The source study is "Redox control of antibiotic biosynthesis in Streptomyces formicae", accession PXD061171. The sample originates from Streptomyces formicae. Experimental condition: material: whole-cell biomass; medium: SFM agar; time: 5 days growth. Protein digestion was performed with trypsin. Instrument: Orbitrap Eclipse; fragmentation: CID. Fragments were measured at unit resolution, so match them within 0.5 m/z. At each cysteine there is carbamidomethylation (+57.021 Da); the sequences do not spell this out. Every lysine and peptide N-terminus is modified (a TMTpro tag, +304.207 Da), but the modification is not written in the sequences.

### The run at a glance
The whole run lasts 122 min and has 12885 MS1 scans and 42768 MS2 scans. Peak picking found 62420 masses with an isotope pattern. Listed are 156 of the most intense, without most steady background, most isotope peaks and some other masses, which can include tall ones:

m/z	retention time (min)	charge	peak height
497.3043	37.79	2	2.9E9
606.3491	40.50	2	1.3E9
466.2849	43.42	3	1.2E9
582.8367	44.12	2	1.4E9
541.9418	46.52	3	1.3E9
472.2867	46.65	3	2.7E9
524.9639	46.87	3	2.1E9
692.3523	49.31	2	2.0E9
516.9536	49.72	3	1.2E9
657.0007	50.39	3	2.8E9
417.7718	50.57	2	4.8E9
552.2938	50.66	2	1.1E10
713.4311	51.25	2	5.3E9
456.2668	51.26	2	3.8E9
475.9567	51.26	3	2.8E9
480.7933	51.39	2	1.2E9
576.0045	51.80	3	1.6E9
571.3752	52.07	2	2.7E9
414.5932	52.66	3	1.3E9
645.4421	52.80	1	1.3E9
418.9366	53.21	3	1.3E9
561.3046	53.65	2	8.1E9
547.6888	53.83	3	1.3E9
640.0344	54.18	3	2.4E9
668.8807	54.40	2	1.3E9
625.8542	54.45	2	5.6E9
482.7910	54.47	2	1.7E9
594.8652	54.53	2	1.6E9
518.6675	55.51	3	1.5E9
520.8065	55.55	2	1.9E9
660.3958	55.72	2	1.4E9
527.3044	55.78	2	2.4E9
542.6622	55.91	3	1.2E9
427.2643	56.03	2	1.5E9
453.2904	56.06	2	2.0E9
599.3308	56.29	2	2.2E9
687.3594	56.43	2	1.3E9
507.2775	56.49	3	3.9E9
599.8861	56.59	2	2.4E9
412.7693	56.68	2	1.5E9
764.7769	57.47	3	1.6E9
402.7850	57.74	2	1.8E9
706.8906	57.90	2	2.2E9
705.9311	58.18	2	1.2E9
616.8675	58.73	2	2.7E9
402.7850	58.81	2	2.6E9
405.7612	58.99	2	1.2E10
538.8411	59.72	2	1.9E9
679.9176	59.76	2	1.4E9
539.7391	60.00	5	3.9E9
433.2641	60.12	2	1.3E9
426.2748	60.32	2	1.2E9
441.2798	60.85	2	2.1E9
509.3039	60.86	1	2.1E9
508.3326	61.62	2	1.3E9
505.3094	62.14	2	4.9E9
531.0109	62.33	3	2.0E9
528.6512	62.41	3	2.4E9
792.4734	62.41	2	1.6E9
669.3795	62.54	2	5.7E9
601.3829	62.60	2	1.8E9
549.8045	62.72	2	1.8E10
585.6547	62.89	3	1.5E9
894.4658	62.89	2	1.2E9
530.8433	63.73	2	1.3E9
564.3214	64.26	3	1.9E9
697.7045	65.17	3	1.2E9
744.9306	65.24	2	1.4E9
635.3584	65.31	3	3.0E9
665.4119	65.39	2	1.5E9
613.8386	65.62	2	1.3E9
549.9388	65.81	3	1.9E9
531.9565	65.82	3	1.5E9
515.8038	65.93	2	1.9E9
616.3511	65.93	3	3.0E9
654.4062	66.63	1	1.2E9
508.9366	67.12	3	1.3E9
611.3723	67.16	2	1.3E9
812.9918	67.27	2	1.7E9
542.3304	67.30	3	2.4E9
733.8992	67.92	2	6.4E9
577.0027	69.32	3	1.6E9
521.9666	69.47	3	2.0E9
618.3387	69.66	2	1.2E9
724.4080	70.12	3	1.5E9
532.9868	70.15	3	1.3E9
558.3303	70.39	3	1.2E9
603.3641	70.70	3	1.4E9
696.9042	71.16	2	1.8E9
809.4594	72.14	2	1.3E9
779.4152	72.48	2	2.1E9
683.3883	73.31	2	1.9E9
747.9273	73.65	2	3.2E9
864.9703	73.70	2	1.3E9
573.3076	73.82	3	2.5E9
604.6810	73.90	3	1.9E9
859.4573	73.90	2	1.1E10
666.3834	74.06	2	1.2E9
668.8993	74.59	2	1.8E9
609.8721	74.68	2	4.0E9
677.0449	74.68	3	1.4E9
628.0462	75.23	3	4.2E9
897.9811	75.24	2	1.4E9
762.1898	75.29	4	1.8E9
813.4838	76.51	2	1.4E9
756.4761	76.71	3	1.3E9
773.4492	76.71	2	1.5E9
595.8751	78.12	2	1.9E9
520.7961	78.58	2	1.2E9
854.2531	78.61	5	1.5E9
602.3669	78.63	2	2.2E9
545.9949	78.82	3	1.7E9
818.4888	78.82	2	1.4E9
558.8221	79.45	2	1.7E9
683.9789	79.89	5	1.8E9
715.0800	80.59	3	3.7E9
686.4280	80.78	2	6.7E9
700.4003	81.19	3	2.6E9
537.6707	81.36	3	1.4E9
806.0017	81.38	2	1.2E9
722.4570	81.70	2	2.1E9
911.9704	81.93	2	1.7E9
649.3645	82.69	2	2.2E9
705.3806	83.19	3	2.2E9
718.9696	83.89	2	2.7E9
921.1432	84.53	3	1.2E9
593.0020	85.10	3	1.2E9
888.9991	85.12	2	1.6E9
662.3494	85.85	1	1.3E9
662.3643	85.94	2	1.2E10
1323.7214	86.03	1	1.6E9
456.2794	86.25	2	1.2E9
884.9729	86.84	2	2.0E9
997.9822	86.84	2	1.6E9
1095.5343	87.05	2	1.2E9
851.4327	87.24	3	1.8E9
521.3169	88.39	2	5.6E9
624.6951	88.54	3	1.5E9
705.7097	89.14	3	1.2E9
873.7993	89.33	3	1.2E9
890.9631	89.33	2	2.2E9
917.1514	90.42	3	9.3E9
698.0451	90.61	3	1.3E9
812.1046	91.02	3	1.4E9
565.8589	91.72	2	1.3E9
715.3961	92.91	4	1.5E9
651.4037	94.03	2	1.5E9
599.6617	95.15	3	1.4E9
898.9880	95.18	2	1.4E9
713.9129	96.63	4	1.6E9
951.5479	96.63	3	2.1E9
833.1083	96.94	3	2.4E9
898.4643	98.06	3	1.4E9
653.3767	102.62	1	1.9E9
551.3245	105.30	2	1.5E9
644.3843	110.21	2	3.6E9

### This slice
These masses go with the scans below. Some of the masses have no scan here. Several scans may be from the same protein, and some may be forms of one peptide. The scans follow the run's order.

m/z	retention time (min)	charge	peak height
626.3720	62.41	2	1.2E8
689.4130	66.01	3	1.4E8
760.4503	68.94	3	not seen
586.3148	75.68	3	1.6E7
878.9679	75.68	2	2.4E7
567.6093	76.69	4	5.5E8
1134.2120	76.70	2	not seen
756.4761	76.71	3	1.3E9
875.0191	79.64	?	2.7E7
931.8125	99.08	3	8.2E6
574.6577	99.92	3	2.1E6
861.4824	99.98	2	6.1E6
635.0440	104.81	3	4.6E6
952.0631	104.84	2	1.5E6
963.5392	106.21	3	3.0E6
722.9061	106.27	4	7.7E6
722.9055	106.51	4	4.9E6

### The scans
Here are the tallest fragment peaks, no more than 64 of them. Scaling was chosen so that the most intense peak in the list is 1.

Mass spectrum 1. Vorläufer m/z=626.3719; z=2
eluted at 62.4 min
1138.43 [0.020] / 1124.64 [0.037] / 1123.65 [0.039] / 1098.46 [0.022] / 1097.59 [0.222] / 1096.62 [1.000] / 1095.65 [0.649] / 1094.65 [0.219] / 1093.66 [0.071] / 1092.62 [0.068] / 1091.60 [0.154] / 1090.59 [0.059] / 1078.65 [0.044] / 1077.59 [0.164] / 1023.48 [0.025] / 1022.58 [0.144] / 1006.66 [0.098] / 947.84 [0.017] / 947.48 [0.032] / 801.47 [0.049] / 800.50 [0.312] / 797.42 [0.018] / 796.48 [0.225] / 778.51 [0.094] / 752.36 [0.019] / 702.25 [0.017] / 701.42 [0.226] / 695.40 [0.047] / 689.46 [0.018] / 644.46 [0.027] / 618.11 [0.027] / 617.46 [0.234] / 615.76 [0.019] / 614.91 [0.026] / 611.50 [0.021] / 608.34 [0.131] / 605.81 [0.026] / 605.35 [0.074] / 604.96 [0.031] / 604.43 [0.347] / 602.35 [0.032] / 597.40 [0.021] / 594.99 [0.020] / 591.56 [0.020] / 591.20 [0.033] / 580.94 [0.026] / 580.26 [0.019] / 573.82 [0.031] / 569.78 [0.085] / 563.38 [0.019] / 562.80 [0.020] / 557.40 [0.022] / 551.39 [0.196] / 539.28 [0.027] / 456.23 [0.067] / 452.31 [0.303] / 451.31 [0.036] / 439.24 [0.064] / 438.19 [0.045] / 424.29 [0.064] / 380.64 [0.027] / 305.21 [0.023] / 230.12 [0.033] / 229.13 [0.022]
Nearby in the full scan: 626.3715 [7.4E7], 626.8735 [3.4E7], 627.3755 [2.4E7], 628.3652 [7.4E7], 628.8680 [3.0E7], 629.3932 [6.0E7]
Best hit: FVGSTPIAR, secure
Fragment ions: y_8 (800.50) | b_1 (452.31) | precursor-H2O(2+) (617.46) | y_7 (701.42) | b_5 (796.48) | b_2 (551.39) | b_8 (1077.59) | b_3 (608.34) | b_7 (1006.66) | b_5-H2O (778.51) | y_4 (456.23) | a_1 (424.29) | y_4-NH3 (439.24) | y_8 isotope (801.47) | b_4 (695.40) | b_8 isotope (1078.65) | y_6 (644.46) | y_5-H2O (539.28) | y_5 (557.40) | b_5 isotope (797.42) | y_7 isotope (702.25)

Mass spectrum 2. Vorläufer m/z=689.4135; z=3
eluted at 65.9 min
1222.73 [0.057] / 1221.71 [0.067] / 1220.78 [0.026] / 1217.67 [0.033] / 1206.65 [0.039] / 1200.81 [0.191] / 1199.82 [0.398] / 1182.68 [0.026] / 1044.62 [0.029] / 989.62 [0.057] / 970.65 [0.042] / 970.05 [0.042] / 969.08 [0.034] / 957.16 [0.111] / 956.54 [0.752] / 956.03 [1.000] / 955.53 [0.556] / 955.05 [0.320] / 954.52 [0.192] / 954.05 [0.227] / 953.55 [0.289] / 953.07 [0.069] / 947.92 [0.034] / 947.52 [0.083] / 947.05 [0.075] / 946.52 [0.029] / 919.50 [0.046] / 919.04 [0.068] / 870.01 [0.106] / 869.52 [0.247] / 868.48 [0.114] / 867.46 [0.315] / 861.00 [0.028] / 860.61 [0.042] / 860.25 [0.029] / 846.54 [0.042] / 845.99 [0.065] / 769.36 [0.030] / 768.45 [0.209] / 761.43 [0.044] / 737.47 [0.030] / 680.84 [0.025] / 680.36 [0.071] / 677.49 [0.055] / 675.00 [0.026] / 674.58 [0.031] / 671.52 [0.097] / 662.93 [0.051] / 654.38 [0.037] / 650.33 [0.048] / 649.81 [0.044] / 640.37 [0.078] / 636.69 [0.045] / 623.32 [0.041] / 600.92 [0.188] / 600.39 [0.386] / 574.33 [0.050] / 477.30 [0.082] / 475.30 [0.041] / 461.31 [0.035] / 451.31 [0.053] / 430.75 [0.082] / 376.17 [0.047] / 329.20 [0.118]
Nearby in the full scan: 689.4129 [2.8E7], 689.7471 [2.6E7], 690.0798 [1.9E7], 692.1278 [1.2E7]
Best hit: ATYQVPIEVKPGR, secure
Fragment ions: y_8 (1199.82) | y_8(2+) (600.39) | b_5 (867.46) | b_10(2+) (869.52) | b_4 (768.45) | y_8 isotope (1200.81) | y_3 (329.20) | b_5 isotope (868.48) | b_6-NH3 (947.52) | y_5(2+) (430.75) | b_2 (477.30) | b_3 (640.37) | y_12(2+) (845.99) | y_6 (989.62) | b_1 (376.17) | y_4 (761.43) | y_5 (860.61) | b_8 (1206.65) | b_4 isotope (769.36) | y_8-NH3 (1182.68)

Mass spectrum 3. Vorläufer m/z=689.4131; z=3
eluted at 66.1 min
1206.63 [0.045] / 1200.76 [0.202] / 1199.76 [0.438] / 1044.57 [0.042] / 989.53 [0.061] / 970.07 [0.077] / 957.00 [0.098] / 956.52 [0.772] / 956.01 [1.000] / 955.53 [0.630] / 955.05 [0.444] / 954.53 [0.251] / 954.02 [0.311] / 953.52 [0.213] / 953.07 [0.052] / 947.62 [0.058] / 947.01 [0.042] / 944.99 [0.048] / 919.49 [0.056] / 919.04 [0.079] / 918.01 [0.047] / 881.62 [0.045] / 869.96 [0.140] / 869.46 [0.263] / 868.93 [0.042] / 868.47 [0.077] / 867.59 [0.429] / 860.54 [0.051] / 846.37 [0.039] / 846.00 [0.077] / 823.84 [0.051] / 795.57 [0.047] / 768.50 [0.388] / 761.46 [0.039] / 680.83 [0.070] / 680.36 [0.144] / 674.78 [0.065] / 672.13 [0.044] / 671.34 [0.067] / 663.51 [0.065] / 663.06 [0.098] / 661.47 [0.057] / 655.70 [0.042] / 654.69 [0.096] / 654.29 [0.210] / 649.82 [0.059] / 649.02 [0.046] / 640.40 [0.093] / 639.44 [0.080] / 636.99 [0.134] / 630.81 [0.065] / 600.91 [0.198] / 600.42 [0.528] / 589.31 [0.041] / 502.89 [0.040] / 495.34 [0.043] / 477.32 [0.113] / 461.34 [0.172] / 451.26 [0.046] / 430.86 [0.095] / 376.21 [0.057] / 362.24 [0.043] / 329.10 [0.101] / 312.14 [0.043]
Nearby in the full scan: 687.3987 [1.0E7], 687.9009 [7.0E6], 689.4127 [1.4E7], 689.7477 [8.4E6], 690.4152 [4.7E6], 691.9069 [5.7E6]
Same precursor as scan 2 and at about the same time. The peaks in common include that scan's y_3, y_4, y_5, y_5(2+), y_6, y_8, y_8(2+) and y_12(2+).
Best hit: ATYQVPIEVKPGR, secure
Fragment ions: y_8(2+) (600.42) | y_8 (1199.76) | b_5 (867.59) | b_4 (768.50) | b_10(2+) (869.46) | y_8 isotope (1200.76) | b_2 (477.32) | y_3 (329.10) | y_5(2+) (430.86) | b_3 (640.40) | b_5 isotope (868.47) | y_12(2+) (846.00) | y_6 (989.53) | b_1 (376.21) | y_5 (860.54) | b_11(2+) (918.01) | y_11(2+) (795.57) | b_8 (1206.63) | y_3-NH3 (312.14) | y_6(2+) (495.34) | y_4 (761.46)

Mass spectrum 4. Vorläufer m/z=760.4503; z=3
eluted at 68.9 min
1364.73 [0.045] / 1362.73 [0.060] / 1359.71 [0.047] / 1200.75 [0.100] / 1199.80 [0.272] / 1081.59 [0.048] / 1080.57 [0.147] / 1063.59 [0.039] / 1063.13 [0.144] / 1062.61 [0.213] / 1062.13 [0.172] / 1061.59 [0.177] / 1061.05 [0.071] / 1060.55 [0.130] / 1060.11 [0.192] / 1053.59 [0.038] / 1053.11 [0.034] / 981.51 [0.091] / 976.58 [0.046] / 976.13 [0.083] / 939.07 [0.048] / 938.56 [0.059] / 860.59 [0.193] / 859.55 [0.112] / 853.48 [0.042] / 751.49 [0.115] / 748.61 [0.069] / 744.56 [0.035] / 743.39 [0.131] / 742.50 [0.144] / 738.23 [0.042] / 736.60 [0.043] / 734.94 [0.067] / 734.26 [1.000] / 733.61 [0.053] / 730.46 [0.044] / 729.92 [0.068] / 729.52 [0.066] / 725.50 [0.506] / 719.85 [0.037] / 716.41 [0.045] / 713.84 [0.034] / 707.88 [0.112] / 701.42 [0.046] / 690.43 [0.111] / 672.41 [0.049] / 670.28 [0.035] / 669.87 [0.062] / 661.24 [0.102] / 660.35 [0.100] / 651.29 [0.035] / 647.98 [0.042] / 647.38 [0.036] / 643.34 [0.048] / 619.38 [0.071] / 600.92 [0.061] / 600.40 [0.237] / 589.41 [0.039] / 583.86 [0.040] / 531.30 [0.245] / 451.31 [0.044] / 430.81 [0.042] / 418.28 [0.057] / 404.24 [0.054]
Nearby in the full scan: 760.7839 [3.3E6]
Relative to scan 2, this peptide measures about 213.11 Da heavier. Shared peaks include that scan's y_5, y_5(2+), y_8 and y_8(2+). Moved by the same mass: scan 2's b_1 to 589.41 (b_4 here), b_2 to 690.43 (b_5 here), b_3 to 853.48 (b_6 here), b_4 to 981.51 (b_7 here), b_5 to 1080.57 (b_8 here).
Best hit: VGGATYQVPIEVKPGR, secure
Fragment ions: y_8 (1199.80) | y_8(2+) (600.40) | b_8-H2O (1062.61) | y_5 (860.59) | b_8 (1080.57) | b_5 (690.43) | y_8 isotope (1200.75) | b_7 (981.51) | b_13(2+) (976.13) | y_15(2+) (938.56) | b_1 (404.24) | b_5-H2O (672.41) | b_8 isotope (1081.59) | b_11-H2O(2+) (701.42) | b_6 (853.48) | y_5(2+) (430.81) | b_4 (589.41) | b_15(2+) (1053.11)

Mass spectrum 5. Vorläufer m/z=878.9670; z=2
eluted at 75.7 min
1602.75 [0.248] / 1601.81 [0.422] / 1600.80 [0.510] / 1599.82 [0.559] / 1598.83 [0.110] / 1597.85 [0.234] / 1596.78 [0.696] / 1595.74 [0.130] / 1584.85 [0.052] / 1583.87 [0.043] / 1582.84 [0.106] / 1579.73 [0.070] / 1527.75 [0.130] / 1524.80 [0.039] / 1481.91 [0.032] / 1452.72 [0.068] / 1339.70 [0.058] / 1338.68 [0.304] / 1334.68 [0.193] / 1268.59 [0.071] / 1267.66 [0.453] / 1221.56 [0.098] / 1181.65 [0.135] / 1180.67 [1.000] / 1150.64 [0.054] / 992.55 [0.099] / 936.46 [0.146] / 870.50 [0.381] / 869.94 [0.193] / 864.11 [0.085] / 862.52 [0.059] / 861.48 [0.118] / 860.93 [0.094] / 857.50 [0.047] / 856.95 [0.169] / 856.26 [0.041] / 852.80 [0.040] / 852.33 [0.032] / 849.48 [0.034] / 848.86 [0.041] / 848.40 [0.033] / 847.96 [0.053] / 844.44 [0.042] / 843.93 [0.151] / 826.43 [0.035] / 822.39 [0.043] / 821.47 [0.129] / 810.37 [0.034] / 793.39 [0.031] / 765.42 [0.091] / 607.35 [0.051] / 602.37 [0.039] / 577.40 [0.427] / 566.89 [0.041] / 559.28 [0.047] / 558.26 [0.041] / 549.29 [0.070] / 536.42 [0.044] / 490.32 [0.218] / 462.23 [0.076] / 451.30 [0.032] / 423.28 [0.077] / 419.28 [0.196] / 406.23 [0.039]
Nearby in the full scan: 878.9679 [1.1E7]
Best hit: NASPFGNGTAIFTR, secure
Fragment ions: y_11 (1180.67) | y_12 (1267.66) | b_3 (577.40) | y_13 (1338.68) | b_2 (490.32) | b_1 (419.28) | b_11 (1334.68) | precursor-H2O(2+) (869.94) | y_9 (936.46) | y_11 isotope (1181.65) | b_5 (821.47) | b_6-NH3 or y_8-H2O (861.48) | b_13 (1582.84) | b_7 (992.55) | b_10 (1221.56) | y_7 (765.42) | y_3 (423.28) | a_2 (462.23) | y_12 isotope (1268.59) | a_3 (549.29) | y_13 isotope (1339.70) | b_9 (1150.64) | y_5 (607.35) | b_3-H2O (559.28) | y_4 (536.42) | b_5 isotope (822.39) | b_13 isotope (1583.87) | y_3-NH3 (406.23) | b_12 (1481.91) | a_5 (793.39)

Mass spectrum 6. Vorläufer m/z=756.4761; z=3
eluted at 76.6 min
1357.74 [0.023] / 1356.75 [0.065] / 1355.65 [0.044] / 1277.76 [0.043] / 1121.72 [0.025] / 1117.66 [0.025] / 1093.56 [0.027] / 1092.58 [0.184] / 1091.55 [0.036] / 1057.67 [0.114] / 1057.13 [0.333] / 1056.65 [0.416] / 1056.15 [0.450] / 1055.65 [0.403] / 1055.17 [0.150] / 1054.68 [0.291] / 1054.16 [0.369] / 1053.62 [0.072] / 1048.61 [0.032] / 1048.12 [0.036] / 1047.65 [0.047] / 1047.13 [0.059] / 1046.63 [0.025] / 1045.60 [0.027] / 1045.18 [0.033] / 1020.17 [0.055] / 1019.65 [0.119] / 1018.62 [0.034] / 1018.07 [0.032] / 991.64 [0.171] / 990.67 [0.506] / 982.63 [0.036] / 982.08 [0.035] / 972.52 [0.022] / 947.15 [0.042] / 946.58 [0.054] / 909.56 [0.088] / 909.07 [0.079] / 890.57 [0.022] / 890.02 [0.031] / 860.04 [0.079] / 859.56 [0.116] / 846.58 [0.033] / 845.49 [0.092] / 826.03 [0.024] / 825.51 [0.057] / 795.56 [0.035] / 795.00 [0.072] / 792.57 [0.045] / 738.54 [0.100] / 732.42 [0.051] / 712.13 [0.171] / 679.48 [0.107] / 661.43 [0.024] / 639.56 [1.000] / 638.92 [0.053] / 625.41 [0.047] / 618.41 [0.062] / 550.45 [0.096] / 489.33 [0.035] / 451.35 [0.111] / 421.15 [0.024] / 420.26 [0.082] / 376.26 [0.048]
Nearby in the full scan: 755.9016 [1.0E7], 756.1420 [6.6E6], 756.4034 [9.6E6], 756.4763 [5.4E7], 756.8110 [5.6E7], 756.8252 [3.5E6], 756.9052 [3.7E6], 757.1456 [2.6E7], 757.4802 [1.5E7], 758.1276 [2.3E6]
Best hit: ALENIKPTLEVK, secure
Fragment ions: b_6(2+) (639.56) | y_6 (990.67) | y_6 isotope (991.64) | y_7(2+) (712.13) | b_10(2+) (859.56) | y_1 (451.35) | y_3 (679.48) | b_8(2+) (738.54) | y_2 (550.45) | b_5 (845.49) | b_11(2+) (909.07) | b_9(2+) (795.00) | b_3 (618.41) | y_9(2+) (825.51) | y_11(2+) (946.58) | b_4 (732.42) | b_1 (376.26) | y_4 (792.57) | b_6 (1277.76) | b_2 (489.33) | b_5 isotope (846.58) | y_10(2+) (890.02) | y_3-H2O (661.43)

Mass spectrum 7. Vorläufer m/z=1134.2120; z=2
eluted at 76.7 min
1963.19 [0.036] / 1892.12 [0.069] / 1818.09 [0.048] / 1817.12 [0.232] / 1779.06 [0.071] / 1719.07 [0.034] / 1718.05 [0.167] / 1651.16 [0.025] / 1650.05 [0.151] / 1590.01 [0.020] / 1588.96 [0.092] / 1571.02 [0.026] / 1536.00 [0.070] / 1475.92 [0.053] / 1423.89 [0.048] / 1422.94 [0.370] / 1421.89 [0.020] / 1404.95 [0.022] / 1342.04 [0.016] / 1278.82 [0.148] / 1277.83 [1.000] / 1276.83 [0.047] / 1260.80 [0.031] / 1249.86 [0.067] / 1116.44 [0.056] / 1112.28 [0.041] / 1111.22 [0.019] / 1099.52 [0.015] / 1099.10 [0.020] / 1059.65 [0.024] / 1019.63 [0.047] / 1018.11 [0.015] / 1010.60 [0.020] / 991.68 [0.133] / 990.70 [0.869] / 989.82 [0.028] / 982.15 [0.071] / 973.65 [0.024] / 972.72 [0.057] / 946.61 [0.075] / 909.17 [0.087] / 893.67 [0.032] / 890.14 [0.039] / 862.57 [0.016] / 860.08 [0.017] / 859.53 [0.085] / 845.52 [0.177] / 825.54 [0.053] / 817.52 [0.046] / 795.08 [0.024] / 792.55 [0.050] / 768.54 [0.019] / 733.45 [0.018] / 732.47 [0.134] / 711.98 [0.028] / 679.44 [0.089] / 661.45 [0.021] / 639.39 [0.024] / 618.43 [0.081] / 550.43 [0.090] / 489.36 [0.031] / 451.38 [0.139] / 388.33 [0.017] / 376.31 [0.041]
Same neutral mass as scan 6, at another charge and at about the same time. Shared peaks include that scan's y_2, y_3, y_4, y_6, y_7(2+), y_9(2+), y_10(2+) and y_11(2+).
Best hit: ALENIKPTLEVK, secure
Fragment ions: b_6 (1277.83) | y_6 (990.70) | y_7 (1422.94) | b_11 (1817.12) | b_5 (845.52) | b_10 (1718.05) | y_9 (1650.05) | b_6 isotope (1278.82) | y_1 (451.38) | b_4 (732.47) | y_6 isotope (991.68) | b_9 (1588.96) | y_2 (550.43) | y_3 (679.44) | b_11(2+) (909.17) | b_10(2+) (859.53) | b_3 (618.43) | y_11(2+) (946.61) | y_10 (1779.06) | y_8 (1536.00) | y_11 (1892.12) | a_6 (1249.86) | y_6-H2O (972.72) | b_8 (1475.92) | y_9(2+) (825.54) | y_4 (792.55) | b_11 isotope (1818.09) | y_7 isotope (1423.89) | a_5 (817.52) | b_1 (376.31) | y_10(2+) (890.14) | b_10 isotope (1719.07) | y_5 (893.67) | b_2 (489.36) | b_6-NH3 (1260.80) | y_7(2+) (711.98) | b_9-H2O (1571.02) | y_9 isotope (1651.16) | b_6(2+) (639.39) | b_9(2+) (795.08) | y_7-H2O (1404.95) | y_3-H2O (661.45) | b_9 isotope (1590.01) | b_4 isotope (733.45)

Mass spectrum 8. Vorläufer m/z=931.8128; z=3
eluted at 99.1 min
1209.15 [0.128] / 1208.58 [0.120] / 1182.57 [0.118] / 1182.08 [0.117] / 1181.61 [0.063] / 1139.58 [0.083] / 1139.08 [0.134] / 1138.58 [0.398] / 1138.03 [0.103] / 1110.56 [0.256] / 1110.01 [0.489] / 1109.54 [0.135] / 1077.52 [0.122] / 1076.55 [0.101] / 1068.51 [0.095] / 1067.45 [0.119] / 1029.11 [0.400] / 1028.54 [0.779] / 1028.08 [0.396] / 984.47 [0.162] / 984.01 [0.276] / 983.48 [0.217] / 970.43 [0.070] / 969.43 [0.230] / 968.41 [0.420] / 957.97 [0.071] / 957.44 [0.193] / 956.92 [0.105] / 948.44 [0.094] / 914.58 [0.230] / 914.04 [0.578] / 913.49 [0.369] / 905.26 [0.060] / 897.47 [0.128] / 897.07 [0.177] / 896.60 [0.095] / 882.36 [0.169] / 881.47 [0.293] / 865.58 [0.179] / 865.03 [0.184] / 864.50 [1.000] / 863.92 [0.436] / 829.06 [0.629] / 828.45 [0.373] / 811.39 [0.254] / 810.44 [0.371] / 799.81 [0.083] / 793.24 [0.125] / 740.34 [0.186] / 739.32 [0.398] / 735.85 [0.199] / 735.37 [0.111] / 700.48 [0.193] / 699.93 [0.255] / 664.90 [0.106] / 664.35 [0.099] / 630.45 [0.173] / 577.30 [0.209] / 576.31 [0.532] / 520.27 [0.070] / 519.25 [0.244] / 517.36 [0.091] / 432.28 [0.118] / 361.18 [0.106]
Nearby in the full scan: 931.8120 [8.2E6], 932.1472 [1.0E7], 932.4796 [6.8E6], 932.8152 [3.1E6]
Best hit: LVLPDADLDAAADAAVSAAYGSAGER, secure
Fragment ions: y_6 (576.31) | b_20(2+) (1110.01) | b_15(2+) (863.92) | y_10 (968.41) | y_12 (1138.58) | y_7 (739.32) | b_19(2+) (1028.08) | b_14(2+) (828.45) | y_8 (810.44) | b_16(2+) or b_6 (913.49) | y_9 (881.47) | y_5 (519.25) | y_10 isotope (969.43) | y_6 isotope (577.30) | y_7 isotope (740.34) | b_3 (630.45) | y_9 isotope (882.36) | y_24(2+) (1139.08) | b_13(2+) (793.24) | y_11 (1067.45) | y_4 (432.28) | b_22(2+) (1182.08) | y_3 (361.18) | b_21(2+) (1138.03) | y_11 isotope (1068.51) | b_2 (517.36) | y_5 isotope (520.27)

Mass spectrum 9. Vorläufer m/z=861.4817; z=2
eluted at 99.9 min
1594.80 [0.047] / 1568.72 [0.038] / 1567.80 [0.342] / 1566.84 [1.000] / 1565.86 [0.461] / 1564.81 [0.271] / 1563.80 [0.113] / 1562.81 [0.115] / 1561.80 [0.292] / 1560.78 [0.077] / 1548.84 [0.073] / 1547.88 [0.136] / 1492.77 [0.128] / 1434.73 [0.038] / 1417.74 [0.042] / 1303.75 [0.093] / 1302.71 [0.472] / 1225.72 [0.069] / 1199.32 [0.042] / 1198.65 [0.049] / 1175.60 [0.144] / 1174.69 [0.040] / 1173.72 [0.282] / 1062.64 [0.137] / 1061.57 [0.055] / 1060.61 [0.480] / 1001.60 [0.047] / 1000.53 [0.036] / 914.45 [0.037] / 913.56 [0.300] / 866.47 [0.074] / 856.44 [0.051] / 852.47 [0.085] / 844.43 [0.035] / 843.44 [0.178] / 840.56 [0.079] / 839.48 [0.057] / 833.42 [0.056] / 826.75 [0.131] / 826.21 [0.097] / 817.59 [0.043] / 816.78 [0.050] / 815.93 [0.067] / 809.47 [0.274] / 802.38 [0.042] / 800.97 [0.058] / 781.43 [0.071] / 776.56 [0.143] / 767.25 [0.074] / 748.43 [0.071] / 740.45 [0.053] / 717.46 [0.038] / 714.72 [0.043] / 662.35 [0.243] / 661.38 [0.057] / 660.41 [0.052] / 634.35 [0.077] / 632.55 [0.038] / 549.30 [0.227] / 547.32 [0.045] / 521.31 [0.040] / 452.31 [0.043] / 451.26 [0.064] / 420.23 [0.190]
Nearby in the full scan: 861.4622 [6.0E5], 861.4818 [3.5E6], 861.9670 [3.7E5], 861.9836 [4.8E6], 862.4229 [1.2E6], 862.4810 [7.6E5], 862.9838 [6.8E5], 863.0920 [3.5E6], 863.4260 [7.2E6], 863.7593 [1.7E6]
Best hit: DEIFGPVLCVLR, secure
Fragment ions: y_9 (1060.61) | y_11 (1302.71) | y_8 (913.56) | y_10 (1173.72) | b_4 (809.47) | b_3 (662.35) | b_2 (549.30) | b_1 (420.23) | b_8 (1175.60) | b_7 (1062.64) | b_11 (1547.88) | y_11 isotope (1303.75) | precursor-H2O(2+) (852.47) | a_3 (634.35) | b_5 (866.47) | b_11 isotope (1548.84) | a_4 (781.43) | y_7-NH3 (839.48) | y_9 isotope (1061.57) | y_5 (660.41) | y_7 (856.44) | y_4 (547.32) | b_10-NH3 (1417.74) | a_2 (521.31) | y_10 isotope (1174.69) | b_10 (1434.73) | y_8 isotope (914.45)

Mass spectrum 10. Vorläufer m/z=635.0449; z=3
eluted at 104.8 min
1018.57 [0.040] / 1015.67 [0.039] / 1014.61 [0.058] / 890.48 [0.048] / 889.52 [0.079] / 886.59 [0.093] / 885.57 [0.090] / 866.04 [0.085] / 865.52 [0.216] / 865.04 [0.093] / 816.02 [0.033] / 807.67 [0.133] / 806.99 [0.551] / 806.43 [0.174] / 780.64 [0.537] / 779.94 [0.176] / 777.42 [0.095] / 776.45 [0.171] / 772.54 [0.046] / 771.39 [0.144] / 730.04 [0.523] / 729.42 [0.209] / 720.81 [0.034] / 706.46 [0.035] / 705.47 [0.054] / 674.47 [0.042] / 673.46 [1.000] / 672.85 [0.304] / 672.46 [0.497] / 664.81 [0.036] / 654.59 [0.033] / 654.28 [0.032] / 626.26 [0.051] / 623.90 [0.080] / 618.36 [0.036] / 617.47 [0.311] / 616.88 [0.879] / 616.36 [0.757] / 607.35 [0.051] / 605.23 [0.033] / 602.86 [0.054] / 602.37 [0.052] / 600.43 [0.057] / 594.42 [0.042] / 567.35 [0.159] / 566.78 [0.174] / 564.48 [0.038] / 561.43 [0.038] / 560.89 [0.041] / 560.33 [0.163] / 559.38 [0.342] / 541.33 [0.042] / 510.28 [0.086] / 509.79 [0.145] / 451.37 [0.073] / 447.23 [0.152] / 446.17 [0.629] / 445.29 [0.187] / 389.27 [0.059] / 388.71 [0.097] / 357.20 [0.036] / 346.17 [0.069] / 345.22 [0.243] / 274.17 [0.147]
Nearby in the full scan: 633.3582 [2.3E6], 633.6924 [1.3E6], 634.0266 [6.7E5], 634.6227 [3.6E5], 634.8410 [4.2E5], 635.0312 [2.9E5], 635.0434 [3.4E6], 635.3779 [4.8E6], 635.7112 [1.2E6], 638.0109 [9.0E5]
Best hit: IGTEALENVLLTAVR, secure
Fragment ions: b_9(2+) (616.36) | y_4 (446.17) | y_6 (672.46) | y_5 (559.38) | b_10(2+) (672.85) | y_3 (345.22) | b_11(2+) (729.42) | b_6(2+) (445.29) | b_12(2+) (779.94) | b_13-H2O(2+) (806.43) | b_8(2+) (566.78) | b_5 (776.45) | y_5 isotope (560.33) | y_4 isotope (447.23) | y_2 (274.17) | b_7(2+) (509.79) | b_5(2+) (388.71) | b_5 isotope (777.42) | b_14(2+) (865.04) | y_8 (885.57) | b_6 (889.52) | y_9 (1014.61) | b_4 (705.47) | b_9-H2O(2+) (607.35) | b_6 isotope (890.48) | y_5-H2O (541.33) | b_7 (1018.57) | y_9 isotope (1015.67) | y_10(2+) (564.48)

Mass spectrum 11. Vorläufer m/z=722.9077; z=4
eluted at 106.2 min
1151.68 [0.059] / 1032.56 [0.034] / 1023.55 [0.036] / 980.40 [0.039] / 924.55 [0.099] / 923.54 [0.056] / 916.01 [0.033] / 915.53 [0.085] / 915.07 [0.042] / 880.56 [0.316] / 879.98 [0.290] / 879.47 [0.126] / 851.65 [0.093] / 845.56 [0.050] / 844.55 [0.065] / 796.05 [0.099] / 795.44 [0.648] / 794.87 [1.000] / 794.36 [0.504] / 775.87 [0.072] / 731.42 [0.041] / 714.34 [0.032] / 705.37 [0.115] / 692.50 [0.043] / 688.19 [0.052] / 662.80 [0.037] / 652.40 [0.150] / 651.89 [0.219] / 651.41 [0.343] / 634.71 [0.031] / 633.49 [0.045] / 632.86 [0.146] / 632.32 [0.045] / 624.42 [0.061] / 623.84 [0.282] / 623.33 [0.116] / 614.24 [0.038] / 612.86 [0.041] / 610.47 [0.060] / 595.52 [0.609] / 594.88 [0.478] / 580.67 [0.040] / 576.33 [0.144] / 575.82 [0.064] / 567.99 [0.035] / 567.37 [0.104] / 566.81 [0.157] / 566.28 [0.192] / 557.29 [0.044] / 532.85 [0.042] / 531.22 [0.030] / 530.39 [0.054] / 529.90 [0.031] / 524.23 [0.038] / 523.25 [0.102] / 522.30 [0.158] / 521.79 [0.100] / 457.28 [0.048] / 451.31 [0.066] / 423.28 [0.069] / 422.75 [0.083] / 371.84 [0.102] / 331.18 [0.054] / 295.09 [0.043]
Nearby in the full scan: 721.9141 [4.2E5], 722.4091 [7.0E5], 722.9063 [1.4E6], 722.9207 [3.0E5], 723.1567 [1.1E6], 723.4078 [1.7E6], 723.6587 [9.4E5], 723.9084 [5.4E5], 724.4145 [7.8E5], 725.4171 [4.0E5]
Best hit: IAELLSEAGLPDGVFNVVHGDK, secure
Fragment ions: y_12(2+) (794.87) | y_14(2+) (879.98) | y_2 (566.28) | y_3 (623.33) | y_15(2+) (915.07)

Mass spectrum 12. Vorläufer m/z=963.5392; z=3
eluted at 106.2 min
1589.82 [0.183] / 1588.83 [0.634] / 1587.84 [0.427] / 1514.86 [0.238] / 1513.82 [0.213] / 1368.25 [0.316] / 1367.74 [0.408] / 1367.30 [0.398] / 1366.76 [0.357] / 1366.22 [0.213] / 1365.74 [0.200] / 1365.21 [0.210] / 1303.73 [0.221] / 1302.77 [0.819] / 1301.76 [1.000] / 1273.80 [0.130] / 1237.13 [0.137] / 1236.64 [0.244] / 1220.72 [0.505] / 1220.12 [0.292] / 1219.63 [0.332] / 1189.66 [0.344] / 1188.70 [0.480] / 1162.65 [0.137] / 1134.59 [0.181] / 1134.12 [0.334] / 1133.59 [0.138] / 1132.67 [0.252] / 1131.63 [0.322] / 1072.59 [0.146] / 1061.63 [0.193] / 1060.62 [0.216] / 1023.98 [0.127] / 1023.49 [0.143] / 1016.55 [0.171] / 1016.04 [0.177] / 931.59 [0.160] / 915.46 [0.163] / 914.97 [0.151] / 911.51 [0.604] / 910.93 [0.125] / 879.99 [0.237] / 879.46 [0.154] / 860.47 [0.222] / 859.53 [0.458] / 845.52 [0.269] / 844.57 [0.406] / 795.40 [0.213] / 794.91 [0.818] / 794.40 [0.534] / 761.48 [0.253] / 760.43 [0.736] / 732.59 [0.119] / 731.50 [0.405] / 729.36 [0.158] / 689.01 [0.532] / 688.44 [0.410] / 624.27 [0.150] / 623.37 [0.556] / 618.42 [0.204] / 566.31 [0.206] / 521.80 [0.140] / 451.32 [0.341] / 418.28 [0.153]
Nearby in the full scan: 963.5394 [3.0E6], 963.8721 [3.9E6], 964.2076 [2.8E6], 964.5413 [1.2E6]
Same neutral mass as scan 11, in a different charge state and at about the same time. The peaks in common include that scan's y_2, y_3, y_12(2+) and y_15(2+).
Best hit: IAELLSEAGLPDGVFNVVHGDK, secure
Fragment ions: b_10 (1301.76) | b_10 isotope (1302.77) | y_12(2+) (794.91) | y_4 (760.43) | y_3 (623.37) | b_9 (1188.70) | y_5 (859.53) | y_12 (1587.84) | y_10(2+) (688.44) | b_5 (844.57) | b_4 (731.50) | b_9 isotope (1189.66) | y_1 (451.32) | b_19(2+) (1134.12) | y_8 (1219.63) | b_8 (1131.63) | b_21(2+) (1220.12) | b_5 isotope (845.52) | y_4 isotope (761.48) | b_8 isotope (1132.67) | y_21(2+) (1236.64) | b_12 isotope (1514.86) | y_5 isotope (860.47) | b_7 (1060.62) | b_12 (1513.82) | y_2 (566.31) | b_3 (618.42) | b_17(2+) (1016.04) | y_15(2+) (915.46) | b_6 (931.59) | y_14(2+) (879.46) | b_1 (418.28) | y_3 isotope (624.27) | y_7 (1072.59) | y_17(2+) (1023.49) | a_10 (1273.80) | b_4 isotope (732.59)

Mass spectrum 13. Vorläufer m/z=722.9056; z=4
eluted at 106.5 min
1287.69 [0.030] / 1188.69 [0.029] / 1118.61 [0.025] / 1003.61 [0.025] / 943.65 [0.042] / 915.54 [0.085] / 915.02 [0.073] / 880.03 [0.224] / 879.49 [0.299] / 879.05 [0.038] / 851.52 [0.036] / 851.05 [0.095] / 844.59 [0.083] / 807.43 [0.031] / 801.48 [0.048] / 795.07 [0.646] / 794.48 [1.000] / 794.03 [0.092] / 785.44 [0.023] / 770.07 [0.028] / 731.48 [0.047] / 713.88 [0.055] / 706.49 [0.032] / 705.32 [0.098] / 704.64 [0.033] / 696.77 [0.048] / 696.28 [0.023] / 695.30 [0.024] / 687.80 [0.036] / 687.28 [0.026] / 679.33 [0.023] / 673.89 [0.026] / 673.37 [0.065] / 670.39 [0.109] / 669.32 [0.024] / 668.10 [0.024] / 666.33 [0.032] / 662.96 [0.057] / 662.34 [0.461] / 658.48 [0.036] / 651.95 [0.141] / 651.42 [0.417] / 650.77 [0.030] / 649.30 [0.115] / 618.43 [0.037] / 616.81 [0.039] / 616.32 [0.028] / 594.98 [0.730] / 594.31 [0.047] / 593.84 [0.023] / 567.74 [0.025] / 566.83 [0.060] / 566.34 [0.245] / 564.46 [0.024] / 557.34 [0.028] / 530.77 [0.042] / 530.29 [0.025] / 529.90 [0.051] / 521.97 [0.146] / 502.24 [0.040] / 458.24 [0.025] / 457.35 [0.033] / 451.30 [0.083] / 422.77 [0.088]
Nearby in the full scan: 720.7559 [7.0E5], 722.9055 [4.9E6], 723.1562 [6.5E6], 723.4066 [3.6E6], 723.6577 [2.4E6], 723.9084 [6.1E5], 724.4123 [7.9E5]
The same neutral mass as scan 12, in a different charge state and at about the same time. Shared peaks include scan 12's b_4, b_5, b_9, y_1, y_2, y_12(2+), y_14(2+) and y_15(2+).
Best hit: IAELLSEAGLPDGVFNVVHGDK, probable
Fragment ions: y_12(2+) (794.48) | b_9(2+) (594.98) | b_10(2+) (651.42) | y_14(2+) (879.49) | y_2 (566.34) | y_13(2+) (851.05) | b_5(2+) (422.77) | y_1 (451.30) | b_5 (844.59) | y_15(2+) (915.02) | b_4 (731.48) | b_3 (618.43) | b_9 (1188.69)

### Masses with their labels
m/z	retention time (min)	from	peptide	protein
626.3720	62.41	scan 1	FVGSTPIAR	methylmalonate-semialdehyde dehydrogenase (CoA acylating) (A0A291Q7Y1)
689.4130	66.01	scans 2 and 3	ATYQVPIEVKPGR	rpsG
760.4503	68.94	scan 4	VGGATYQVPIEVKPGR	rpsG
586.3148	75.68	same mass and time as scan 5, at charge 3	NASPFGNGTAIFTR	methylmalonate-semialdehyde dehydrogenase (CoA acylating) (A0A291Q7Y1)
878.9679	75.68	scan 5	NASPFGNGTAIFTR	methylmalonate-semialdehyde dehydrogenase (CoA acylating) (A0A291Q7Y1)
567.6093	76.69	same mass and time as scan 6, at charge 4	ALENIKPTLEVK	rpsG
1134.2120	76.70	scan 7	ALENIKPTLEVK	rpsG
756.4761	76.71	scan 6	ALENIKPTLEVK	rpsG
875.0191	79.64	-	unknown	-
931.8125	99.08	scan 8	LVLPDADLDAAADAAVSAAYGSAGER	methylmalonate-semialdehyde dehydrogenase (CoA acylating) (A0A291Q7Y1)
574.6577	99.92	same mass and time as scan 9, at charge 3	DEIFGPVLCVLR	methylmalonate-semialdehyde dehydrogenase (CoA acylating) (A0A291Q7Y1)
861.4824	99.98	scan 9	DEIFGPVLCVLR	methylmalonate-semialdehyde dehydrogenase (CoA acylating) (A0A291Q7Y1)
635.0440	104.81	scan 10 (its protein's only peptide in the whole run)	IGTEALENVLLTAVR	Tetratricopeptide repeat family (A0A291QIG9) (rests on one peptide)
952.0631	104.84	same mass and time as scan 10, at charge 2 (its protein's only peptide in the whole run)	IGTEALENVLLTAVR	Tetratricopeptide repeat family (A0A291QIG9) (rests on one peptide)
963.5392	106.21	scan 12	IAELLSEAGLPDGVFNVVHGDK	methylmalonate-semialdehyde dehydrogenase (CoA acylating) (A0A291Q7Y1)
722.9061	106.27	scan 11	IAELLSEAGLPDGVFNVVHGDK	methylmalonate-semialdehyde dehydrogenase (CoA acylating) (A0A291Q7Y1)
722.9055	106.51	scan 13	IAELLSEAGLPDGVFNVVHGDK	methylmalonate-semialdehyde dehydrogenase (CoA acylating) (A0A291Q7Y1)

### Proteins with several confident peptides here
- Scans 1, 5, 8, 9, 11, 12 and 13: 5 peptides of methylmalonate-semialdehyde dehydrogenase (CoA acylating) (KY5_2882c, A0A291Q7Y1). These scans cover residues 186-207, 224-232, 256-281, 382-393 and 405-418 of its 500 residues.
- Scans 2, 3, 4, 6 and 7: 3 peptides of Small ribosomal subunit protein uS7 (rpsG, A0A291QDM7). These scans cover residues 65-76 and 80-95 of its 156 residues.